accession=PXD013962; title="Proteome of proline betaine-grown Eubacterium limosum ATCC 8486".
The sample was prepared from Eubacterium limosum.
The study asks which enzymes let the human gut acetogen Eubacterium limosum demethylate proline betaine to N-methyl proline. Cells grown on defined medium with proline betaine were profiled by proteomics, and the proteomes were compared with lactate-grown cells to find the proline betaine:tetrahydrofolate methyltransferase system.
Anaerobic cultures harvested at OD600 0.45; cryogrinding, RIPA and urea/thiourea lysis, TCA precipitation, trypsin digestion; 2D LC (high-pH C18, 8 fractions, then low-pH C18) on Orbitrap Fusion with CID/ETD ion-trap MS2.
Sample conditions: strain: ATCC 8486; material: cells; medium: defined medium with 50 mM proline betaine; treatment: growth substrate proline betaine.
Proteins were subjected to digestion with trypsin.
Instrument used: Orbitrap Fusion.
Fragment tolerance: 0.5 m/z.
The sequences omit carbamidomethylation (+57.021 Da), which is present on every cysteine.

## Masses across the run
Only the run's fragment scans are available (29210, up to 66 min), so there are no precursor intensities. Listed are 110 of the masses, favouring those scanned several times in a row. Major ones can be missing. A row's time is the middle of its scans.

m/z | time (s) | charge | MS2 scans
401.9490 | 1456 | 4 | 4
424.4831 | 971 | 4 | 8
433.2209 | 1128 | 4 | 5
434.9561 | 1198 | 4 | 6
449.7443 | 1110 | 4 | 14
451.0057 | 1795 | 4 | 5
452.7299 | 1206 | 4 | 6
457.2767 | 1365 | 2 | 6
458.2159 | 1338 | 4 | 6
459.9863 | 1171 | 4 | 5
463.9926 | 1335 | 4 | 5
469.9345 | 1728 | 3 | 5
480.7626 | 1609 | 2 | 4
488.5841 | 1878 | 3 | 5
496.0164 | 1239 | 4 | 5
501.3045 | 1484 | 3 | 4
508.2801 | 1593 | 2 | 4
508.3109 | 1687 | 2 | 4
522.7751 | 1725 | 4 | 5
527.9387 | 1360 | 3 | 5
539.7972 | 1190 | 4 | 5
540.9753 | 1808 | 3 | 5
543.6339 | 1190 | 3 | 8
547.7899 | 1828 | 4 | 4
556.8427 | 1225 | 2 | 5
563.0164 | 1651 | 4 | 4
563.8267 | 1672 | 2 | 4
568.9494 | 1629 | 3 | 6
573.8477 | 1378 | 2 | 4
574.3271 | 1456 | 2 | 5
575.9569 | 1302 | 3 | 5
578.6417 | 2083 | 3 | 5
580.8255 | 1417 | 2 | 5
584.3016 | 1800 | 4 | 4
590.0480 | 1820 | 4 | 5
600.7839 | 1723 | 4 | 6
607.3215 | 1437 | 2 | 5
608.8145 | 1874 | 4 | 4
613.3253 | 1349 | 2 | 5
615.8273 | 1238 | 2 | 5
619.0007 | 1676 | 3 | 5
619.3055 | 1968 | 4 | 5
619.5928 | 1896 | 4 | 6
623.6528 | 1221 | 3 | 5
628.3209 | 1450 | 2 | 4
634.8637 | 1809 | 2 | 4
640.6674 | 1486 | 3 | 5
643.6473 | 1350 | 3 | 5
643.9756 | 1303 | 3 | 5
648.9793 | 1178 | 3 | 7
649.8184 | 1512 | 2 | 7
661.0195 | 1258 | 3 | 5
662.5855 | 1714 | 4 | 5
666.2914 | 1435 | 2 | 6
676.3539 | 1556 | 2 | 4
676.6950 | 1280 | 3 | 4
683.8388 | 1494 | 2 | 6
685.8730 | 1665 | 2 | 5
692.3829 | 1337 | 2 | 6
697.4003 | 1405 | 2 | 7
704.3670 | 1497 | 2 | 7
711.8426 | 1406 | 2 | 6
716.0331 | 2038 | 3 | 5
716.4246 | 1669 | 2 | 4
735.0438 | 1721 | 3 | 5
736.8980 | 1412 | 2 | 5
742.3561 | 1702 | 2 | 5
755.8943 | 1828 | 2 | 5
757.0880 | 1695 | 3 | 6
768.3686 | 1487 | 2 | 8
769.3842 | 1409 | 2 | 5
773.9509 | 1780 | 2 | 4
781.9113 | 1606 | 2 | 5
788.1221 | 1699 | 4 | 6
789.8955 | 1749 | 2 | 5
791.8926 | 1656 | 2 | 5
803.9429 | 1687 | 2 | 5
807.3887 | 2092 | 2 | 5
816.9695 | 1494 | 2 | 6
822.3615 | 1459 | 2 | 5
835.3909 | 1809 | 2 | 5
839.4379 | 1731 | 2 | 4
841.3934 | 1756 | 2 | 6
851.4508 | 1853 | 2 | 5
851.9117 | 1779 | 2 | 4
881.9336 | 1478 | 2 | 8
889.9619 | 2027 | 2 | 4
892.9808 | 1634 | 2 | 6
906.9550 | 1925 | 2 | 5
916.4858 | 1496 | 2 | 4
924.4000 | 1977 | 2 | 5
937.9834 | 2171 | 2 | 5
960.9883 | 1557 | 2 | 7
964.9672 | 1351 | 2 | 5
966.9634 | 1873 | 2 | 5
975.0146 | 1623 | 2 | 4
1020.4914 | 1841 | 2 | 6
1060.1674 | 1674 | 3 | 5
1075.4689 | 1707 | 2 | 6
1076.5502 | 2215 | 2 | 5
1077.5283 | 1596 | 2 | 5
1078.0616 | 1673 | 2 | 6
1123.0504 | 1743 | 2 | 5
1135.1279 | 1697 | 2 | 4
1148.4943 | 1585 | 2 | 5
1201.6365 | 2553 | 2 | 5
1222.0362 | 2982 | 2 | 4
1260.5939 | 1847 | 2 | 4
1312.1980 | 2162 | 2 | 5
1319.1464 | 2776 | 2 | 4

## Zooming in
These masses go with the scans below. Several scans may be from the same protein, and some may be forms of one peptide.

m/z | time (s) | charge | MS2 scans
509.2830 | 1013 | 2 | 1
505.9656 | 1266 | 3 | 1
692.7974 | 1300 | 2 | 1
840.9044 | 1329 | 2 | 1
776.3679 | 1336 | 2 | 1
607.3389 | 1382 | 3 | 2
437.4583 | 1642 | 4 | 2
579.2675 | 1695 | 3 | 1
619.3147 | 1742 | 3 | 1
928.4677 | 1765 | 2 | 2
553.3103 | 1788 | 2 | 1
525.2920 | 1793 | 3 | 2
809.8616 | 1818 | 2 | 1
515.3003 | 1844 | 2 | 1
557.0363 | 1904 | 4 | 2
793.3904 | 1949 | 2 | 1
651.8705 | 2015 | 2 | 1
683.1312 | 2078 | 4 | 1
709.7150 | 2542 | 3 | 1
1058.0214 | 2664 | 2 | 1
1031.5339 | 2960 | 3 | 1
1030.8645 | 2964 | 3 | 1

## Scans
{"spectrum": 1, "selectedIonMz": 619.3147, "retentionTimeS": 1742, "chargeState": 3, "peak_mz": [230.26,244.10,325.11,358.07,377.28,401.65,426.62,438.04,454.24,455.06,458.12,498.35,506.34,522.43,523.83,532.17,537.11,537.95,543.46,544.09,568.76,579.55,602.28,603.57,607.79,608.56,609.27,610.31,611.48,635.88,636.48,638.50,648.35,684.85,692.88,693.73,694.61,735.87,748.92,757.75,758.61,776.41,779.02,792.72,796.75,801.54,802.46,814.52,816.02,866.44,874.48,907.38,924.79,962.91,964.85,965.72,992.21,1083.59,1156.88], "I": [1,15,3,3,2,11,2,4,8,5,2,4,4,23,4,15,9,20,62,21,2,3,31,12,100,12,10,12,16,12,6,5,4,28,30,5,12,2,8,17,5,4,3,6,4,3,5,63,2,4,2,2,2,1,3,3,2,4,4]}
Fragment annotation: y13^2 at 814.52 | y13^3 at 543.46 | y11^2 at 692.88 | y8^2 at 522.43 | y12^2 at 757.75 | y10^2 at 635.88 | b4-H2O at 454.24 | y5 at 638.50 | b3-H2O at 325.11 | y6 at 801.54
Candidate sequences:
* EVNENNIEIYVHNLR 99%
Source protein: Stage 0 sporulation protein A homolog (B2M23_15580, A0A0U2MG66)

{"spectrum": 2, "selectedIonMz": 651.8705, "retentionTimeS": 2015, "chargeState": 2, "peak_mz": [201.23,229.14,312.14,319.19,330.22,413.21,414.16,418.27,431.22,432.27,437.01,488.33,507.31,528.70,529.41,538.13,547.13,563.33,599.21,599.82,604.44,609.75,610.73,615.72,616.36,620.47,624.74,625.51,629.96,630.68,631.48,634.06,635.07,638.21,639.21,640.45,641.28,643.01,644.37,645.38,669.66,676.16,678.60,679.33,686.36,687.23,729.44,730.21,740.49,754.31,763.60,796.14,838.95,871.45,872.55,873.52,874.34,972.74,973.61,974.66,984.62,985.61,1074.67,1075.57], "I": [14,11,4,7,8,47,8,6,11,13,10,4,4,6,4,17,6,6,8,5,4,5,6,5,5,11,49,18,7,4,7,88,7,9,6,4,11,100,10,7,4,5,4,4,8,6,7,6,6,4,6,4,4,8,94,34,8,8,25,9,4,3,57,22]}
Fragment annotation: parent-H2O^2 at 643.01 | y8 at 872.55 | y10 at 1074.67 | b4-H2O at 413.21 | y8 isotope at 873.52 | y9 at 973.61 | y10 isotope at 1075.57 | y10^2 at 538.13 | a2 or y2-NH3 at 201.23 | y4 at 432.27 | b4 at 431.22 | b2 at 229.14 | y8^2 at 437.01 | y9 isotope at 974.66 | b8 at 871.45 | b3 at 330.22 | b4-H2O isotope at 414.16 | y3 at 319.19 | b7 at 740.49 | y5 at 563.33 | b3-H2O at 312.14 | b9 at 984.62
Candidate sequences:
* DITTPVLMLTAK 99%
Source protein: Stage 0 sporulation protein A homolog (B2M23_15580, A0A0U2MG66)

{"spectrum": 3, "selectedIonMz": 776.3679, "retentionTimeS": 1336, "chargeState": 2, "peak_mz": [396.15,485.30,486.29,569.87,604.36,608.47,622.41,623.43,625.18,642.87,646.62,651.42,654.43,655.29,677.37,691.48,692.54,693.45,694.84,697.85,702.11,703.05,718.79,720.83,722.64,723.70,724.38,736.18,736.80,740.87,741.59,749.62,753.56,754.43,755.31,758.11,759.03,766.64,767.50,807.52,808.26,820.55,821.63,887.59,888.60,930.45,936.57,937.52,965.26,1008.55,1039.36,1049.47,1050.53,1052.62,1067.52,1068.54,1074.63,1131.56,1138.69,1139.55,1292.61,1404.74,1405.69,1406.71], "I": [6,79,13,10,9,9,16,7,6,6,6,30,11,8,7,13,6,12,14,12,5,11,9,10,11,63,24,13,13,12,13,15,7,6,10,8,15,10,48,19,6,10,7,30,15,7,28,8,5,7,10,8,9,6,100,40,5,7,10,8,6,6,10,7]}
Fragment annotation: y9 or b9 at 1067.52 | b4 or y4 at 485.30 | parent-H2O^2 at 767.50 | y11^2 at 651.42 | y8 at 936.57 | y7 at 807.52 | y5 at 622.41 | y6 at 693.45 | b12 at 1405.69 | y10 at 1138.69 | y10^2 at 569.87 | y9-NH3 or b9-NH3 at 1050.53 | y5-H2O at 604.36 | b9-H2O at 1049.47 | y8 isotope at 937.52 | y10 isotope at 1139.55 | b8 at 930.45 | b12 isotope at 1406.71 | y5 isotope at 623.43 | b11 at 1292.61 | b3-H2O at 396.15
Candidate sequences:
* YSYAMENAHPQLK 99%
Source protein: HAD family hydrolase (B2M23_10175, A0AAC9QU02)

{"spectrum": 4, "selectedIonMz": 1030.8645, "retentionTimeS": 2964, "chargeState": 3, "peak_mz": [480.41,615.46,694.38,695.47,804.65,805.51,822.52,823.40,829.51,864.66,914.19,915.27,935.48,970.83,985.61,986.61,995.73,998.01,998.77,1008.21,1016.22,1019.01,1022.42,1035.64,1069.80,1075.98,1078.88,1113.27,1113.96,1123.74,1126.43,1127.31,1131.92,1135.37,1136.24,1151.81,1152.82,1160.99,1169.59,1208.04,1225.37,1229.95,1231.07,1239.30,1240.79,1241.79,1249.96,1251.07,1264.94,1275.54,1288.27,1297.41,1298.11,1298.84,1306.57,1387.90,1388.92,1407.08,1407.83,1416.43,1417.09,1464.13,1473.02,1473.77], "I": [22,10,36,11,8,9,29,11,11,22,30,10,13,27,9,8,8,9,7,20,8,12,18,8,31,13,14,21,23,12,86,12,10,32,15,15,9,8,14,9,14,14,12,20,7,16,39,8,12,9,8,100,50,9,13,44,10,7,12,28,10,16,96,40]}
Fragment annotation: b24-H2O^2 at 1297.41 | b27^2 at 1473.02 | b21-H2O^2 at 1126.43 | b25^2 at 1387.90 | b23^2 at 1249.96 | y6 at 694.38 | b21^2 at 1135.37 | b20-H2O^2 at 1069.80 | b17^2 at 914.19 | y7 at 822.52 | b26^2 at 1416.43 | b18^2 at 970.83 | b16^2 at 864.66 | y4 at 480.41 | y10 at 1151.81 | b20^2 at 1078.88 | b24^2 at 1306.57 | y8 at 935.48 | y11 at 1264.94 | b8 at 829.51 | y6 isotope at 695.47 | y7 isotope at 823.40 | y20^2 at 1131.92 | y10 isotope at 1152.82 | y7-NH3 at 805.51 | b26-H2O^2 at 1407.08 | b23-H2O^2 at 1240.79
Candidate sequences:
* LALETGEDPANNPIEYVLESIQTIYGIK 90%
Source protein: [FeFe] hydrogenase H-cluster radical SAM maturase HydG (B2M23_09770, A0AAC9QUA7)

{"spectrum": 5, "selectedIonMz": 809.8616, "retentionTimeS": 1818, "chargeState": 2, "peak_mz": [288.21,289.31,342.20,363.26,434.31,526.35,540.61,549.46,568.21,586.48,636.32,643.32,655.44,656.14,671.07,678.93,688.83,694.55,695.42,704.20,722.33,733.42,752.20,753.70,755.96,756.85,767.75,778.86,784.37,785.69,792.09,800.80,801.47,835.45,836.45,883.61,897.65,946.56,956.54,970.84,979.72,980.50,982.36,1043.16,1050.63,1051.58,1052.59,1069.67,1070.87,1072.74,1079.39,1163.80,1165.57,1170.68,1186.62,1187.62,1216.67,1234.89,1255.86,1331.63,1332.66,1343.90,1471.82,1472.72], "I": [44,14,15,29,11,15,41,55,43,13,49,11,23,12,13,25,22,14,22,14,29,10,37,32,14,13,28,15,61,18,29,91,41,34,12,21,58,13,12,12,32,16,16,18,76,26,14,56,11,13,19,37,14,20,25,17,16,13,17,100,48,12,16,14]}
Fragment annotation: b11 at 1331.63 | parent-H2O^2 at 800.80 | y6 at 784.37 | y7 at 897.65 | b11 isotope at 1332.66 | y2 at 288.21 | y4 at 540.61 | b7 at 835.45 | b6 at 722.33 | y11^2 at 678.93 | y5 at 655.44 | y9 at 1170.68 | b9 at 1079.39 | b10 at 1216.67 | b6-H2O at 704.20 | b8-H2O at 946.56 | b7 isotope at 836.45 | y10^2 at 643.32
Candidate sequences:
* DFADCLIEDHDIR 99%
Source protein: Small ribosomal subunit protein uS3 (rpsC, A0A0U3E0D1)

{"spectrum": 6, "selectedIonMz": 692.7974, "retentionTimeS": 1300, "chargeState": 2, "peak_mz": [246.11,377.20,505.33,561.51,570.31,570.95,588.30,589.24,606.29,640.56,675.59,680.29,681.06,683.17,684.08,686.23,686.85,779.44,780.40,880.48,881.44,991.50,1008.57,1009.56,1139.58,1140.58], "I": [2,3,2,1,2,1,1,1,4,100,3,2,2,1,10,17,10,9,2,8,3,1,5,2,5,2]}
Fragment annotation: b6-NH3 at 686.23 | parent-H2O^2 at 684.08 | y6 at 779.44 | y7 at 880.48 | y9 at 1139.58 | y8 at 1008.57 | b5 at 606.29 | b3 at 377.20 | y7 isotope at 881.44 | y6 isotope at 780.40 | y9 isotope at 1140.58 | b2 at 246.11 | y9^2 at 570.31 | y8 isotope at 1009.56 | b4 at 505.33 | b5-NH3 at 589.24 | y8-NH3 at 991.50 | b5-H2O at 588.30
Candidate sequences:
* NMMQTPENEYK 90%
Source protein: Stage 0 sporulation protein A homolog (B2M23_15580, A0A0U2MG66)

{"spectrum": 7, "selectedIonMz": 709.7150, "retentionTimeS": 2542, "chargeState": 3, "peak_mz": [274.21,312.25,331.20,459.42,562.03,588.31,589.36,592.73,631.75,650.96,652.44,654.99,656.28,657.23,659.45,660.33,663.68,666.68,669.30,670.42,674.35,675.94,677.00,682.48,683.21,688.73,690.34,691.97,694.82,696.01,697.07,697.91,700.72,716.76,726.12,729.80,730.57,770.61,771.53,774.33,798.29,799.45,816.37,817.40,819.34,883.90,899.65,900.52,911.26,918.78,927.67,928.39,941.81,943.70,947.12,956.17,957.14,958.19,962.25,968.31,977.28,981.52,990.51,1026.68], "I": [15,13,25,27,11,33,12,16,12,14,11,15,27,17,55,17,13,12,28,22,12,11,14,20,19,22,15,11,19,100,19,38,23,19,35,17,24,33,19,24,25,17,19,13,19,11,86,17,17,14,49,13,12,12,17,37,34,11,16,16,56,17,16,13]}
Fragment annotation: y16^2 at 899.65 | b18^2 at 977.28 | y6 at 659.45 | b17^2 at 927.67 | b13-H2O^2 at 726.12 | y5 at 588.31 | b14^2 at 770.61 | b6 at 669.30 | y12^2 at 656.28 | y3 at 331.20 | b7 at 816.37 | y6 isotope at 660.33 | y2 at 274.21 | y5 isotope at 589.36
Candidate sequences:
* ELSPELFPLIESLAEQGVR 99%
Source protein: HAD family hydrolase (B2M23_10175, A0AAC9QU02)

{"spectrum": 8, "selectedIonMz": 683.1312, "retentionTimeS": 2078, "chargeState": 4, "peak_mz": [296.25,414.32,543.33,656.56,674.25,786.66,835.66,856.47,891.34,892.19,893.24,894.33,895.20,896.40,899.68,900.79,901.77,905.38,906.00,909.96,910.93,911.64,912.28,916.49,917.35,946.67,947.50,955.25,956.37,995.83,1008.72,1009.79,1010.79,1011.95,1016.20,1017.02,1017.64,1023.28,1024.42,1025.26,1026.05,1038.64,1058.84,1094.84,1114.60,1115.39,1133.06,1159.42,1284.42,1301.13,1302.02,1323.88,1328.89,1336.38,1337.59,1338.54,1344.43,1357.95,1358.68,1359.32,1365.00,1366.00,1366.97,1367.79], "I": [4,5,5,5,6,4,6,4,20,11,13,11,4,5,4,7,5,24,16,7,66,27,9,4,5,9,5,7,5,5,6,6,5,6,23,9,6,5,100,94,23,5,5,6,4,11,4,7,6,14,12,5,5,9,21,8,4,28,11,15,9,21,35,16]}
Fragment annotation: no ion series assigned
Candidate sequences: none found

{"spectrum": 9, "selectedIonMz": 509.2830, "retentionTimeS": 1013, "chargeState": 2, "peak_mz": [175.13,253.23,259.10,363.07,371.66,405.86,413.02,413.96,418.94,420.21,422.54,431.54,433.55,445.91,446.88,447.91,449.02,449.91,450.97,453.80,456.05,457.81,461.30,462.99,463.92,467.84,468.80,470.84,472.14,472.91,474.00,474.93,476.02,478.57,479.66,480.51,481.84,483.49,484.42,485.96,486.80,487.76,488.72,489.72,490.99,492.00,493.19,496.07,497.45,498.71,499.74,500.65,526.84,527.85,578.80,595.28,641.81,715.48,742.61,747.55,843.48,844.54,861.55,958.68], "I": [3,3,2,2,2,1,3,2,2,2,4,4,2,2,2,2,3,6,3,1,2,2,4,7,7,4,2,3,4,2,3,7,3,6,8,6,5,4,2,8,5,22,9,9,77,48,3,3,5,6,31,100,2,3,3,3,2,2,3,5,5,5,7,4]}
Fragment annotation: parent-H2O^2 at 500.65 | y7 at 861.55 | b5 at 595.28 | y1 at 175.13 | y2-NH3 at 259.10
Candidate sequences:
* RPNQVFTR 90%
Source protein: Stage 0 sporulation protein A homolog (B2M23_15580, A0A0U2MG66)

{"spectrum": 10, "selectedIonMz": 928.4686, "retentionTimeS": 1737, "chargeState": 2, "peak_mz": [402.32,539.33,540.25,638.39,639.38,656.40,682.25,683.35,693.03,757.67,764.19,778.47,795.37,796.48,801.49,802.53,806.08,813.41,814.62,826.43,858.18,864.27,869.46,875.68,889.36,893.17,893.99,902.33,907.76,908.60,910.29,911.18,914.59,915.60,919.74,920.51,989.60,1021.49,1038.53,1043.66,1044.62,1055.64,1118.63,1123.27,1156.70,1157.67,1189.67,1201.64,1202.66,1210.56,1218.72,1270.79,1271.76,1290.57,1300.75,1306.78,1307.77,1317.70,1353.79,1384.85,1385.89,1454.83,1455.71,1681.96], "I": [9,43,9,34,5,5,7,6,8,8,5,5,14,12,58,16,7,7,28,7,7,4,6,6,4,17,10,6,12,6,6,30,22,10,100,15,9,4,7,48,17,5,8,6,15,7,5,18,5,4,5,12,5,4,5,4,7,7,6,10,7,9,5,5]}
The same neutral mass as scan 1, in a different charge state and at about the same time. Shared peaks include that scan's y5, y6, y11^2, y12^2 and y13^2.
Fragment annotation: parent-H2O^2 at 919.74 | y6 at 801.49 | y8 at 1043.66 | y4 at 539.33 | y5 at 638.39 | y13^2 at 814.62 | y7 at 914.59 | b10-NH3 at 1201.64 | y8 isotope at 1044.62 | y6 isotope at 802.53 | y9 at 1156.70 | b7-H2O at 795.37 | y10 at 1270.79 | y7 isotope at 915.60 | y11 at 1384.85 | b12 at 1454.83 | y3 at 402.32 | y4 isotope at 540.25 | y12^2 at 757.67 | y11^2 at 693.03 | b7 at 813.41 | b9-NH3 at 1038.53 | b11 at 1317.70 | b6-H2O at 682.25 | y11 isotope at 1385.89 | y9 isotope at 1157.67 | b14 at 1681.96 | b12 isotope at 1455.71 | b11-NH3 at 1300.75 | y5 isotope at 639.38 | b9 at 1055.64 | b10-NH3 isotope at 1202.66 | y10 isotope at 1271.76 | b10 at 1218.72
Candidate sequences:
* EVNENNIEIYVHNLR 99%
Source protein: Stage 0 sporulation protein A homolog (B2M23_15580, A0A0U2MG66)

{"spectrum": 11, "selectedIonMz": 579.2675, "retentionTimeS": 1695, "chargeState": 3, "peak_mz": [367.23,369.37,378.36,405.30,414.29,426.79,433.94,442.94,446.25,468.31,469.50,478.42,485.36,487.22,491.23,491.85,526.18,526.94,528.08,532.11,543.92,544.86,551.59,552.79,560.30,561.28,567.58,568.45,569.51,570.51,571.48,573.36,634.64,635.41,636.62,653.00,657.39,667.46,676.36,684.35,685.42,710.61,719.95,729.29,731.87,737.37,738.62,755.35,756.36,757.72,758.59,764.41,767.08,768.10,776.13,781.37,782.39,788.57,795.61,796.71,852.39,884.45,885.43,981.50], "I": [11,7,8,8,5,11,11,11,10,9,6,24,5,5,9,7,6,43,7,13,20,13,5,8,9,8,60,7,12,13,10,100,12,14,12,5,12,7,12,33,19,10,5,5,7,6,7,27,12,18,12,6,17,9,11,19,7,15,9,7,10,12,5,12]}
Fragment annotation: parent-H2O^3 at 573.36 | b10^2 at 526.94 | y6 at 684.35 | y7 at 755.35 | y9^2 at 478.42 | b7 at 781.37 | b14^2 or y14-H2O^2 at 767.08 | y7 isotope at 756.36 | b9 at 981.50 | y8 at 884.45 | b13-H2O^2 at 676.36 | b8^2 at 426.79 | y14^2 at 776.13 | y3 at 367.23 | y8^2 at 442.94 | b8 at 852.39 | b15^2 at 795.61 | b5-NH3 at 560.30 | y4 at 468.31 | b9^2 at 491.23 | y7^2 at 378.36 | b7 isotope at 782.39 | y7-H2O at 737.37 | b7-NH3 at 764.41 | y8 isotope at 885.43 | b4 at 414.29
Candidate sequences:
* ANIDYGFAEADTTYGK 99%
Source protein: Small ribosomal subunit protein uS3 (rpsC, A0A0U3E0D1)

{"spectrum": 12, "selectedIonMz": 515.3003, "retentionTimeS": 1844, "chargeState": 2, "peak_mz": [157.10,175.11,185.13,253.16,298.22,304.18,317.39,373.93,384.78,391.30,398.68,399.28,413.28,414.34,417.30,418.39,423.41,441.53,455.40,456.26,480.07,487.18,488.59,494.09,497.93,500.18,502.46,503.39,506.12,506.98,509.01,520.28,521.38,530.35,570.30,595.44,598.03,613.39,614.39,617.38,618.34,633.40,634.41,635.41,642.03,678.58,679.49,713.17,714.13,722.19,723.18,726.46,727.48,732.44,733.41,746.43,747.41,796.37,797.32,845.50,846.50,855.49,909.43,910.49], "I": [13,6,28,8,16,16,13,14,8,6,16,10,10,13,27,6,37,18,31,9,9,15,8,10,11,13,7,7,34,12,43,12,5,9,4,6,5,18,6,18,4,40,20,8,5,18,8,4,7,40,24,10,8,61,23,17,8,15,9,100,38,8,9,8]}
Fragment annotation: y7 at 845.50 | y6 at 732.44 | y7 isotope at 846.50 | y7^2 at 423.41 | parent-H2O^2 at 506.12 | b2 at 185.13 | y3 at 417.30 | y6 isotope at 733.41 | y5 at 617.38 | b6 at 613.39 | b3 at 298.22 | y2 at 304.18 | y1-H2O or a2 at 157.10 | b5 at 500.18 | b7 at 726.46 | y3-H2O at 399.28 | b4 at 413.28 | y4 at 530.35 | y8^2 at 480.07 | b8 at 855.49 | y3 isotope at 418.39 | y1 at 175.11 | b6 isotope at 614.39 | b6-H2O at 595.44 | y5 isotope at 618.34
Candidate sequences:
* ALIDSLIER 99%
Source protein: [FeFe] hydrogenase H-cluster radical SAM maturase HydG (B2M23_09770, A0AAC9QUA7)

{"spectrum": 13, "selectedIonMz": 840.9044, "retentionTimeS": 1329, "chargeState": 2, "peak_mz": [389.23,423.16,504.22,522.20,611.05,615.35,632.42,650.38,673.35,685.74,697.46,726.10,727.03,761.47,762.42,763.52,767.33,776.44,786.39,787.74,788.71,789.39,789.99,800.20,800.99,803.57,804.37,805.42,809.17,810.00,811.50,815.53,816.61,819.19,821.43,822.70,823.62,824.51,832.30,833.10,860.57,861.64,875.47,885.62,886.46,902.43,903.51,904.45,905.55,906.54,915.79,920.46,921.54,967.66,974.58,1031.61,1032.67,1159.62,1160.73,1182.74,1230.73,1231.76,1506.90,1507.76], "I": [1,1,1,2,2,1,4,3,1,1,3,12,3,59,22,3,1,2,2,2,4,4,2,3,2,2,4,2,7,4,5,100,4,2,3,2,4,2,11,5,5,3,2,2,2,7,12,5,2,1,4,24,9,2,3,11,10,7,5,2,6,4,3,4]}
Fragment annotation: y6 at 761.47 | b9 at 920.46 | y6 isotope at 762.42 | y13^2 at 726.10 | b9-NH3 at 903.51 | parent-H2O^2 at 832.30 | y9 at 1031.61 | b9 isotope at 921.54 | y10 at 1159.62 | b9-H2O at 902.43 | y11 at 1230.73 | y10 isotope at 1160.73 | y7 at 860.57 | b9-NH3 isotope at 904.45 | b8-NH3 at 804.37 | y11 isotope at 1231.76 | b6-H2O at 632.42 | b6 at 650.38 | y12^2 at 697.46 | b8 at 821.43 | y8 at 974.58 | y7 isotope at 861.64 | b8-NH3 isotope at 805.42
Candidate sequences:
* TEGYAQGNVPM(ox)QTLR 99%
Source protein: Small ribosomal subunit protein uS3 (rpsC, A0A0U3E0D1)

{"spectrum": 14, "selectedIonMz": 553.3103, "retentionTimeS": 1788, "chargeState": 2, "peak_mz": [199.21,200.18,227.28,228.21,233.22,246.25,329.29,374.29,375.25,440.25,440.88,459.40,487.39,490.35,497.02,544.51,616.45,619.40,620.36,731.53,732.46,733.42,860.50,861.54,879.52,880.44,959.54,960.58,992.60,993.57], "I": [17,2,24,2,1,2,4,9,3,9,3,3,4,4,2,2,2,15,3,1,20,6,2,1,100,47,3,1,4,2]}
Fragment annotation: y7 at 879.52 | y7 isotope at 880.44 | b2 at 227.28 | y6 at 732.46 | a2 at 199.21 | y5 at 619.40 | b3 at 374.29 | y7^2 at 440.25 | y6 isotope at 733.42 | b4 at 487.39 | y4 at 490.35 | y8 at 992.60 | y5 isotope at 620.36 | a4 at 459.40 | b8 at 959.54 | y3 at 375.25 | y8 isotope at 993.57 | b7 at 860.50 | b5 at 616.45 | y2 at 246.25 | b8 isotope at 960.58 | b6 at 731.53
Candidate sequences:
* ILFIEDEVK 99%
Source protein: Stage 0 sporulation protein A homolog (B2M23_15580, A0A0U2MG66)

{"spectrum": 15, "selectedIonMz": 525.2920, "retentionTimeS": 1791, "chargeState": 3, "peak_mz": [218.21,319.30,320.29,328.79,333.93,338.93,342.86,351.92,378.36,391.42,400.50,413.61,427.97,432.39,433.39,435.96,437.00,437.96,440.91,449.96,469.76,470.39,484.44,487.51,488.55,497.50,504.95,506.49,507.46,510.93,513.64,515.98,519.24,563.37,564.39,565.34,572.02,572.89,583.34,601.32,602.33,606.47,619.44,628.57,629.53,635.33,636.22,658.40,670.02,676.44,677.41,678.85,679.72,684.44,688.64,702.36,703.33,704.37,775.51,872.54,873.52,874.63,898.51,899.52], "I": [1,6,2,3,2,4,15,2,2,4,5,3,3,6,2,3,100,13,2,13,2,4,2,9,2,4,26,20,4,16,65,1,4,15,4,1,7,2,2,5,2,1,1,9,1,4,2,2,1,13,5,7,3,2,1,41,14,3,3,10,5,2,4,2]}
Compared with scan 2, the neutral mass is about 271.13 Da heavier. Shared peaks include that scan's y3, y4, y5, y8 and y8^2. Moved by the same mass: scan 2's b3 to 601.32 (b5 here), b4 to 702.36 (b6 here).
Fragment annotation: y8^2 at 437.00 | b6 at 702.36 | b9^2 at 506.49 | b6-H2O^2 at 342.86 | y5 at 563.37 | b6 isotope at 703.33 | b8^2 at 449.96 | y6 at 676.44 | y8 at 872.54 | b11^2 at 628.57 | y9^2 at 487.51 | b10^2 at 572.02 | b12^2 at 678.85 | y3 at 319.30 | y4 at 432.39 | y6 isotope at 677.41 | y8 isotope at 873.52 | b5 at 601.32 | y5 isotope at 564.39 | b8 at 898.51 | y7 at 775.51 | b6-H2O at 684.44 | y4 isotope at 433.39 | b8 isotope at 899.52 | b5 isotope at 602.33
Candidate sequences:
* DRDITTPVLMLTAK 99%
Source protein: Stage 0 sporulation protein A homolog (B2M23_15580, A0A0U2MG66)

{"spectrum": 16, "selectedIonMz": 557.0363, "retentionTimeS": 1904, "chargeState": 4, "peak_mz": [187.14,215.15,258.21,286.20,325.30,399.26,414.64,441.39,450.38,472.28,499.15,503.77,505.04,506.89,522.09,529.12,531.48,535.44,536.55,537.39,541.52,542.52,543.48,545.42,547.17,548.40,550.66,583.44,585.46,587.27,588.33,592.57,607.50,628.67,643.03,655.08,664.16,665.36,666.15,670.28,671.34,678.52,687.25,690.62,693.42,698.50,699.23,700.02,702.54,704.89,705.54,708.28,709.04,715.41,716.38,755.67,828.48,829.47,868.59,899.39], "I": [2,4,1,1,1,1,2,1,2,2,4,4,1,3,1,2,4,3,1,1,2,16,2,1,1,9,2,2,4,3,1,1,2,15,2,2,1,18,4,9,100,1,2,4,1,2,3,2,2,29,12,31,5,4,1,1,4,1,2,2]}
Fragment annotation: y17^3 at 671.34 | y18^3 at 704.89 | y14^3 at 542.52 | y16^3 at 628.67 | b12-H2O^2 at 690.62 | b2 at 215.15 | y6 at 715.41 | y7 at 828.48 | y15^3 at 585.46 | y9^2 at 506.89 | y5 at 587.27 | b10^2 at 607.50 | a2 at 187.14 | y6 isotope at 716.38 | y7 isotope at 829.47 | y5 isotope at 588.33
Candidate sequences:
* LTQEEIRDEVIALQDMGHK 99%
Source protein: [FeFe] hydrogenase H-cluster radical SAM maturase HydG (B2M23_09770, A0AAC9QUA7)

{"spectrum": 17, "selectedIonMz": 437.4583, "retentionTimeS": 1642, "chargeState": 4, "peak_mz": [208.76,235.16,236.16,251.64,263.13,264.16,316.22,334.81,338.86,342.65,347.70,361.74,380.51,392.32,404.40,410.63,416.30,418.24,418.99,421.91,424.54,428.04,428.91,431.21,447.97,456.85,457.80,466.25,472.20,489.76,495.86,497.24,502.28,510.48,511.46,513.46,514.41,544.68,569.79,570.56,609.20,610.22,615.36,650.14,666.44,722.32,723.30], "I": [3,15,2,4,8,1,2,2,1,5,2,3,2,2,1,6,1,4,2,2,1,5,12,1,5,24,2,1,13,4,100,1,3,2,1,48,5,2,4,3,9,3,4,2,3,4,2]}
Fragment annotation: y12^3 at 495.86 | y8^2 at 513.46 | y7^2 at 456.85 | a2 at 235.16 | y11^3 at 472.20 | b5 at 609.20 | b2 at 263.13 | b6 at 722.32 | b7^2 at 418.24 | y9^2 at 569.79 | b5 isotope at 610.22 | b11^2 at 666.44 | b3-H2O at 316.22 | b6 isotope at 723.30
Candidate sequences:
* DFADCLIEDHDIRK 99%
Source protein: Small ribosomal subunit protein uS3 (rpsC, A0A0U3E0D1)

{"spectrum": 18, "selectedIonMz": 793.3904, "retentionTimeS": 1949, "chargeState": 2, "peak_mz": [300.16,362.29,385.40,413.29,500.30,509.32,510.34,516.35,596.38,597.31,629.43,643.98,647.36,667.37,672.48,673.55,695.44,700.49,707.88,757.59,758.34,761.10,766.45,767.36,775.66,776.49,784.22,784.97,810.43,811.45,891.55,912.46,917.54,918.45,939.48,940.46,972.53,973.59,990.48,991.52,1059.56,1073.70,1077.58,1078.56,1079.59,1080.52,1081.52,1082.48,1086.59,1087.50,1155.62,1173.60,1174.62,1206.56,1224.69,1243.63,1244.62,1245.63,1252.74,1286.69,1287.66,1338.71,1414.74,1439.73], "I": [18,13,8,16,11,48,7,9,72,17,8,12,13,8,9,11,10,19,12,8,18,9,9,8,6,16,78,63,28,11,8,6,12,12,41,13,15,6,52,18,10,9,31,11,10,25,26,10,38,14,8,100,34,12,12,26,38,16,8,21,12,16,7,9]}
Fragment annotation: y10 at 1173.60 | parent-H2O^2 at 784.22 | y5 at 596.38 | b9 at 990.48 | y4 at 509.32 | y8 at 939.48 | y9 at 1086.59 | y10 isotope at 1174.62 | b10 at 1077.58 | y7 at 810.43 | y11 at 1286.69 | y12^2 at 700.49 | b3 at 300.16 | b7-H2O at 758.34 | b9 isotope at 991.52 | y5 isotope at 597.31 | b4 at 413.29 | b7 at 776.49 | b12 at 1338.71 | b9-H2O at 972.53 | y9 isotope at 1087.50 | b6 at 647.36 | y3 at 362.29 | y8 isotope at 940.46 | y11^2 at 643.98 | b11 at 1224.69 | y11 isotope at 1287.66 | b11-H2O at 1206.56 | b10 isotope at 1078.56 | y7 isotope at 811.45 | b5 at 500.30 | y6 at 695.44 | b10-H2O at 1059.56 | b13 at 1439.73 | b8 at 891.55 | y10-H2O at 1155.62 | b6-H2O at 629.43 | a4 at 385.40 | y4 isotope at 510.34 | b9-H2O isotope at 973.59
Candidate sequences:
* GEIISFEDVSFNTK 99%
Source protein: Stage 0 sporulation protein A homolog (B2M23_15580, A0A0U2MG66)

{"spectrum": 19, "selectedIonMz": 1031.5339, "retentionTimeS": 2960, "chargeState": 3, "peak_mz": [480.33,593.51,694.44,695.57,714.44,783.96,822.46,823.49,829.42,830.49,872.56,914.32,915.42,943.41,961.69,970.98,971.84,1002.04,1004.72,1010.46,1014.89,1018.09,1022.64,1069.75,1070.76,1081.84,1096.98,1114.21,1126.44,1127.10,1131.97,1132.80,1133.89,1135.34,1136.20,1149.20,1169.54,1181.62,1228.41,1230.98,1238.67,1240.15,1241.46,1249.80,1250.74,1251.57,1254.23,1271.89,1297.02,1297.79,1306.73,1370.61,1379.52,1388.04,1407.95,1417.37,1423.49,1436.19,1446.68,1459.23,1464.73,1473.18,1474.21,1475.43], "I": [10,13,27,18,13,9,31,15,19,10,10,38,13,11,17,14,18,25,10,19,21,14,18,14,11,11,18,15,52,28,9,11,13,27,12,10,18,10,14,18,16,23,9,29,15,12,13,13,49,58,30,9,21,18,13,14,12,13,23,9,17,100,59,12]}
Fragment annotation: b27^2 at 1473.18 | b24-H2O^2 at 1297.79 | b21-H2O^2 at 1126.44 | b17^2 at 914.32 | y7 at 822.46 | b24^2 at 1306.73 | y6 at 694.44 | b8 at 829.42 | y9 at 1022.64 | y7 isotope at 823.49 | b18^2 at 970.98 | b7 at 714.44 | y5 at 593.51 | y22^2 at 1254.23 | b26-H2O^2 at 1407.95 | y4 at 480.33 | b8 isotope at 830.49
Candidate sequences:
* LALETGEDPAN(deam)NPIEYVLESIQTIYGIK with an M+1 precursor 45%
* LALETGEDPANN(deam)PIEYVLESIQTIYGIK with an M+1 precursor 40%
Source protein: [FeFe] hydrogenase H-cluster radical SAM maturase HydG (B2M23_09770, A0AAC9QUA7)

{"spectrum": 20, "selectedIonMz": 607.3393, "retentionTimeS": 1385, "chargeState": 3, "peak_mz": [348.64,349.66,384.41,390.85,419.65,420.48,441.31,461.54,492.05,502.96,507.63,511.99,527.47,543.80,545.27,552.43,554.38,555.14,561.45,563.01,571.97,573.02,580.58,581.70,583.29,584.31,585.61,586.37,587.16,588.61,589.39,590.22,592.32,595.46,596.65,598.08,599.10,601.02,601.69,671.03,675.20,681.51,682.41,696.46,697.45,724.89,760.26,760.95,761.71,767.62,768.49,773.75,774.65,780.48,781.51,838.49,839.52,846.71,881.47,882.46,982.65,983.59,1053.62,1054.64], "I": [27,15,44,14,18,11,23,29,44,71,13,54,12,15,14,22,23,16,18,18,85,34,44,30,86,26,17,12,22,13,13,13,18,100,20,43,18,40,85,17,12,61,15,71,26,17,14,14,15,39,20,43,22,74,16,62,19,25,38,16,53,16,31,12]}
Fragment annotation: b5 at 583.29 | parent-H2O^3 at 601.69 | y6 at 780.48 | b6 at 696.46 | b8 at 838.49 | y5 at 681.51 | y8 at 982.65 | b7^2 at 384.41 | y8^2 at 492.05 | b14^2 at 773.75 | b7 at 767.62 | y7 at 881.47 | y9 at 1053.62 | b5 isotope at 584.31 | b6 isotope at 697.45 | y7^2 or a4 at 441.31 | y4 at 552.43 | b7 isotope at 768.49 | b8 isotope at 839.52 | y10^2 at 563.01 | y8 isotope at 983.59 | y7 isotope at 882.46 | y6 isotope at 781.51 | y5 isotope at 682.41 | y6^2 at 390.85 | y9^2 at 527.47 | y9 isotope at 1054.64
Candidate sequences:
* RVNVNIAATTVENYKK 99%
Source protein: [FeFe] hydrogenase H-cluster radical SAM maturase HydG (B2M23_09770, A0AAC9QUA7)

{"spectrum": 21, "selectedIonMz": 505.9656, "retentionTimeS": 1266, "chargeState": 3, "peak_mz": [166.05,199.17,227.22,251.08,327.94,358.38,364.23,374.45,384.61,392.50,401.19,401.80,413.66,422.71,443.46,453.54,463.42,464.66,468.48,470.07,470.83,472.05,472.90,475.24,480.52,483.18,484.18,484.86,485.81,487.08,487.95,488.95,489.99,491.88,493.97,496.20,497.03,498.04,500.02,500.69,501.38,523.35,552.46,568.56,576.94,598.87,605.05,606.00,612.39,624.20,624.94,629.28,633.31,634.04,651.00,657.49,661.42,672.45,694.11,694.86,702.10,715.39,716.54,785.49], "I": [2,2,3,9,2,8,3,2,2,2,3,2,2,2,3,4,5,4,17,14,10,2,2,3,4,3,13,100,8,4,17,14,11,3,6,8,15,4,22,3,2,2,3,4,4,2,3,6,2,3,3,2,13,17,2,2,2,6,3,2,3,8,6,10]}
Fragment annotation: y13^3 at 468.48 | y12^2 at 633.31 | b2 at 251.08 | y7^2 at 358.38 | y7 at 715.39 | y11^2 at 576.94 | b3 at 364.23 | y13^2 at 702.10 | b4 at 501.38
Candidate sequences:
* IHIHTAKPGMIIGK 90%
Source protein: Small ribosomal subunit protein uS3 (rpsC, A0A0U3E0D1)

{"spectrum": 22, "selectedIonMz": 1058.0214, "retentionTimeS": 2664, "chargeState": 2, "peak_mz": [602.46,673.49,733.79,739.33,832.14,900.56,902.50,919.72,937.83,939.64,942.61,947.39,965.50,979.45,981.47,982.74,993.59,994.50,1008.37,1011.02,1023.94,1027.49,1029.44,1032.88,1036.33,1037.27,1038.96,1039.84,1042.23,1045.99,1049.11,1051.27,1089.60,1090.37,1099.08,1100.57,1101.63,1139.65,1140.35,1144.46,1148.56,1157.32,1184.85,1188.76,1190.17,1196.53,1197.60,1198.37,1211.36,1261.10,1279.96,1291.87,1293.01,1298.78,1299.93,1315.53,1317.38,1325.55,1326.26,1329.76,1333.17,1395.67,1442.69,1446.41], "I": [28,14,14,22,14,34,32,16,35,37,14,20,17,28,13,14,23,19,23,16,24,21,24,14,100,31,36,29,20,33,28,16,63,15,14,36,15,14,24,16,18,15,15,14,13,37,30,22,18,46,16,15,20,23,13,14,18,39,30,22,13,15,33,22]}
Fragment annotation: y10 at 1100.57 | y8 at 900.56 | b13 at 1442.69 | b8 at 902.50 | y5 at 602.46 | parent-H2O^2 at 1049.11 | y9 at 1029.44 | b12 at 1329.76 | y10 isotope at 1101.63 | y6 at 673.49
Candidate sequences:
* NIDMDAQ(deam)LIAENIAGQLER 25%
* N(deam)IDMDAQLIAENIAGQLER 25%
Source protein: Small ribosomal subunit protein uS3 (rpsC, A0A0U3E0D1), if the peptide is right

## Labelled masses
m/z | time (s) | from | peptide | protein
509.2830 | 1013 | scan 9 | RPNQVFTR | Stage 0 sporulation protein A homolog (A0A0U2MG66)
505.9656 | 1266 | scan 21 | IHIHTAKPGMIIGK | rpsC
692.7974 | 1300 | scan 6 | NMMQTPENEYK | Stage 0 sporulation protein A homolog (A0A0U2MG66)
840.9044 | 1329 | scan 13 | TEGYAQGNVPM(ox)QTLR | rpsC
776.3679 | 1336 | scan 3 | YSYAMENAHPQLK | HAD family hydrolase (A0AAC9QU02)
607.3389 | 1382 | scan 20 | RVNVNIAATTVENYKK | [FeFe] hydrogenase H-cluster radical SAM maturase HydG (A0AAC9QUA7)
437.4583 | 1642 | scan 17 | DFADCLIEDHDIRK | rpsC
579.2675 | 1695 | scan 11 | ANIDYGFAEADTTYGK | rpsC
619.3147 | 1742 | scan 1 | EVNENNIEIYVHNLR | Stage 0 sporulation protein A homolog (A0A0U2MG66)
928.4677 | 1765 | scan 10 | EVNENNIEIYVHNLR | Stage 0 sporulation protein A homolog (A0A0U2MG66)
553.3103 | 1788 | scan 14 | ILFIEDEVK | Stage 0 sporulation protein A homolog (A0A0U2MG66)
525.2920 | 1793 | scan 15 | DRDITTPVLMLTAK | Stage 0 sporulation protein A homolog (A0A0U2MG66)
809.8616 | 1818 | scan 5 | DFADCLIEDHDIR | rpsC
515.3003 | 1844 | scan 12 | ALIDSLIER | [FeFe] hydrogenase H-cluster radical SAM maturase HydG (A0AAC9QUA7)
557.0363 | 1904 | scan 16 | LTQEEIRDEVIALQDMGHK | [FeFe] hydrogenase H-cluster radical SAM maturase HydG (A0AAC9QUA7)
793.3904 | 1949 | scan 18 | GEIISFEDVSFNTK | Stage 0 sporulation protein A homolog (A0A0U2MG66)
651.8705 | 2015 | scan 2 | DITTPVLMLTAK | Stage 0 sporulation protein A homolog (A0A0U2MG66)
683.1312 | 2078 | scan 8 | unknown | -
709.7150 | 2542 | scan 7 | ELSPELFPLIESLAEQGVR | HAD family hydrolase (A0AAC9QU02)
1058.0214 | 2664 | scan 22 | NIDMDAQ(deam)LIAENIAGQLER (only a guess) | rpsC, if the peptide is right
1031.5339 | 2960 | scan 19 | LALETGEDPAN(deam)NPIEYVLESIQTIYGIK with an M+1 precursor (uncertain) | [FeFe] hydrogenase H-cluster radical SAM maturase HydG (A0AAC9QUA7)
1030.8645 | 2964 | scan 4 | LALETGEDPANNPIEYVLESIQTIYGIK | [FeFe] hydrogenase H-cluster radical SAM maturase HydG (A0AAC9QUA7)

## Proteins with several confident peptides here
- Scans 1, 2, 6, 9, 10, 14, 15 and 18: 7 peptides of Stage 0 sporulation protein A homolog (B2M23_15580, A0A0U2MG66). These scans cover residues 3-11, 68-81, 125-138, 140-150, 165-172 and 185-199 of its 222 residues.
- Scans 3 and 7: 2 peptides of HAD family hydrolase (B2M23_10175, A0AAC9QU02). These scans cover residues 19-37 and 225-237 of its 261 residues.
- Scans 4, 12, 16, 19 and 20: 4 peptides of [FeFe] hydrogenase H-cluster radical SAM maturase HydG (B2M23_09770, A0AAC9QUA7). These scans cover residues 33-41, 117-135, 137-164 and 172-187 of its 472 residues.
- Scans 5, 11, 13, 17 and 21: 5 peptides of Small ribosomal subunit protein uS3 (rpsC, A0A0U3E0D1). These scans cover residues 28-41, 66-79 and 165-195 of its 240 residues. Scan 22 may belong here too.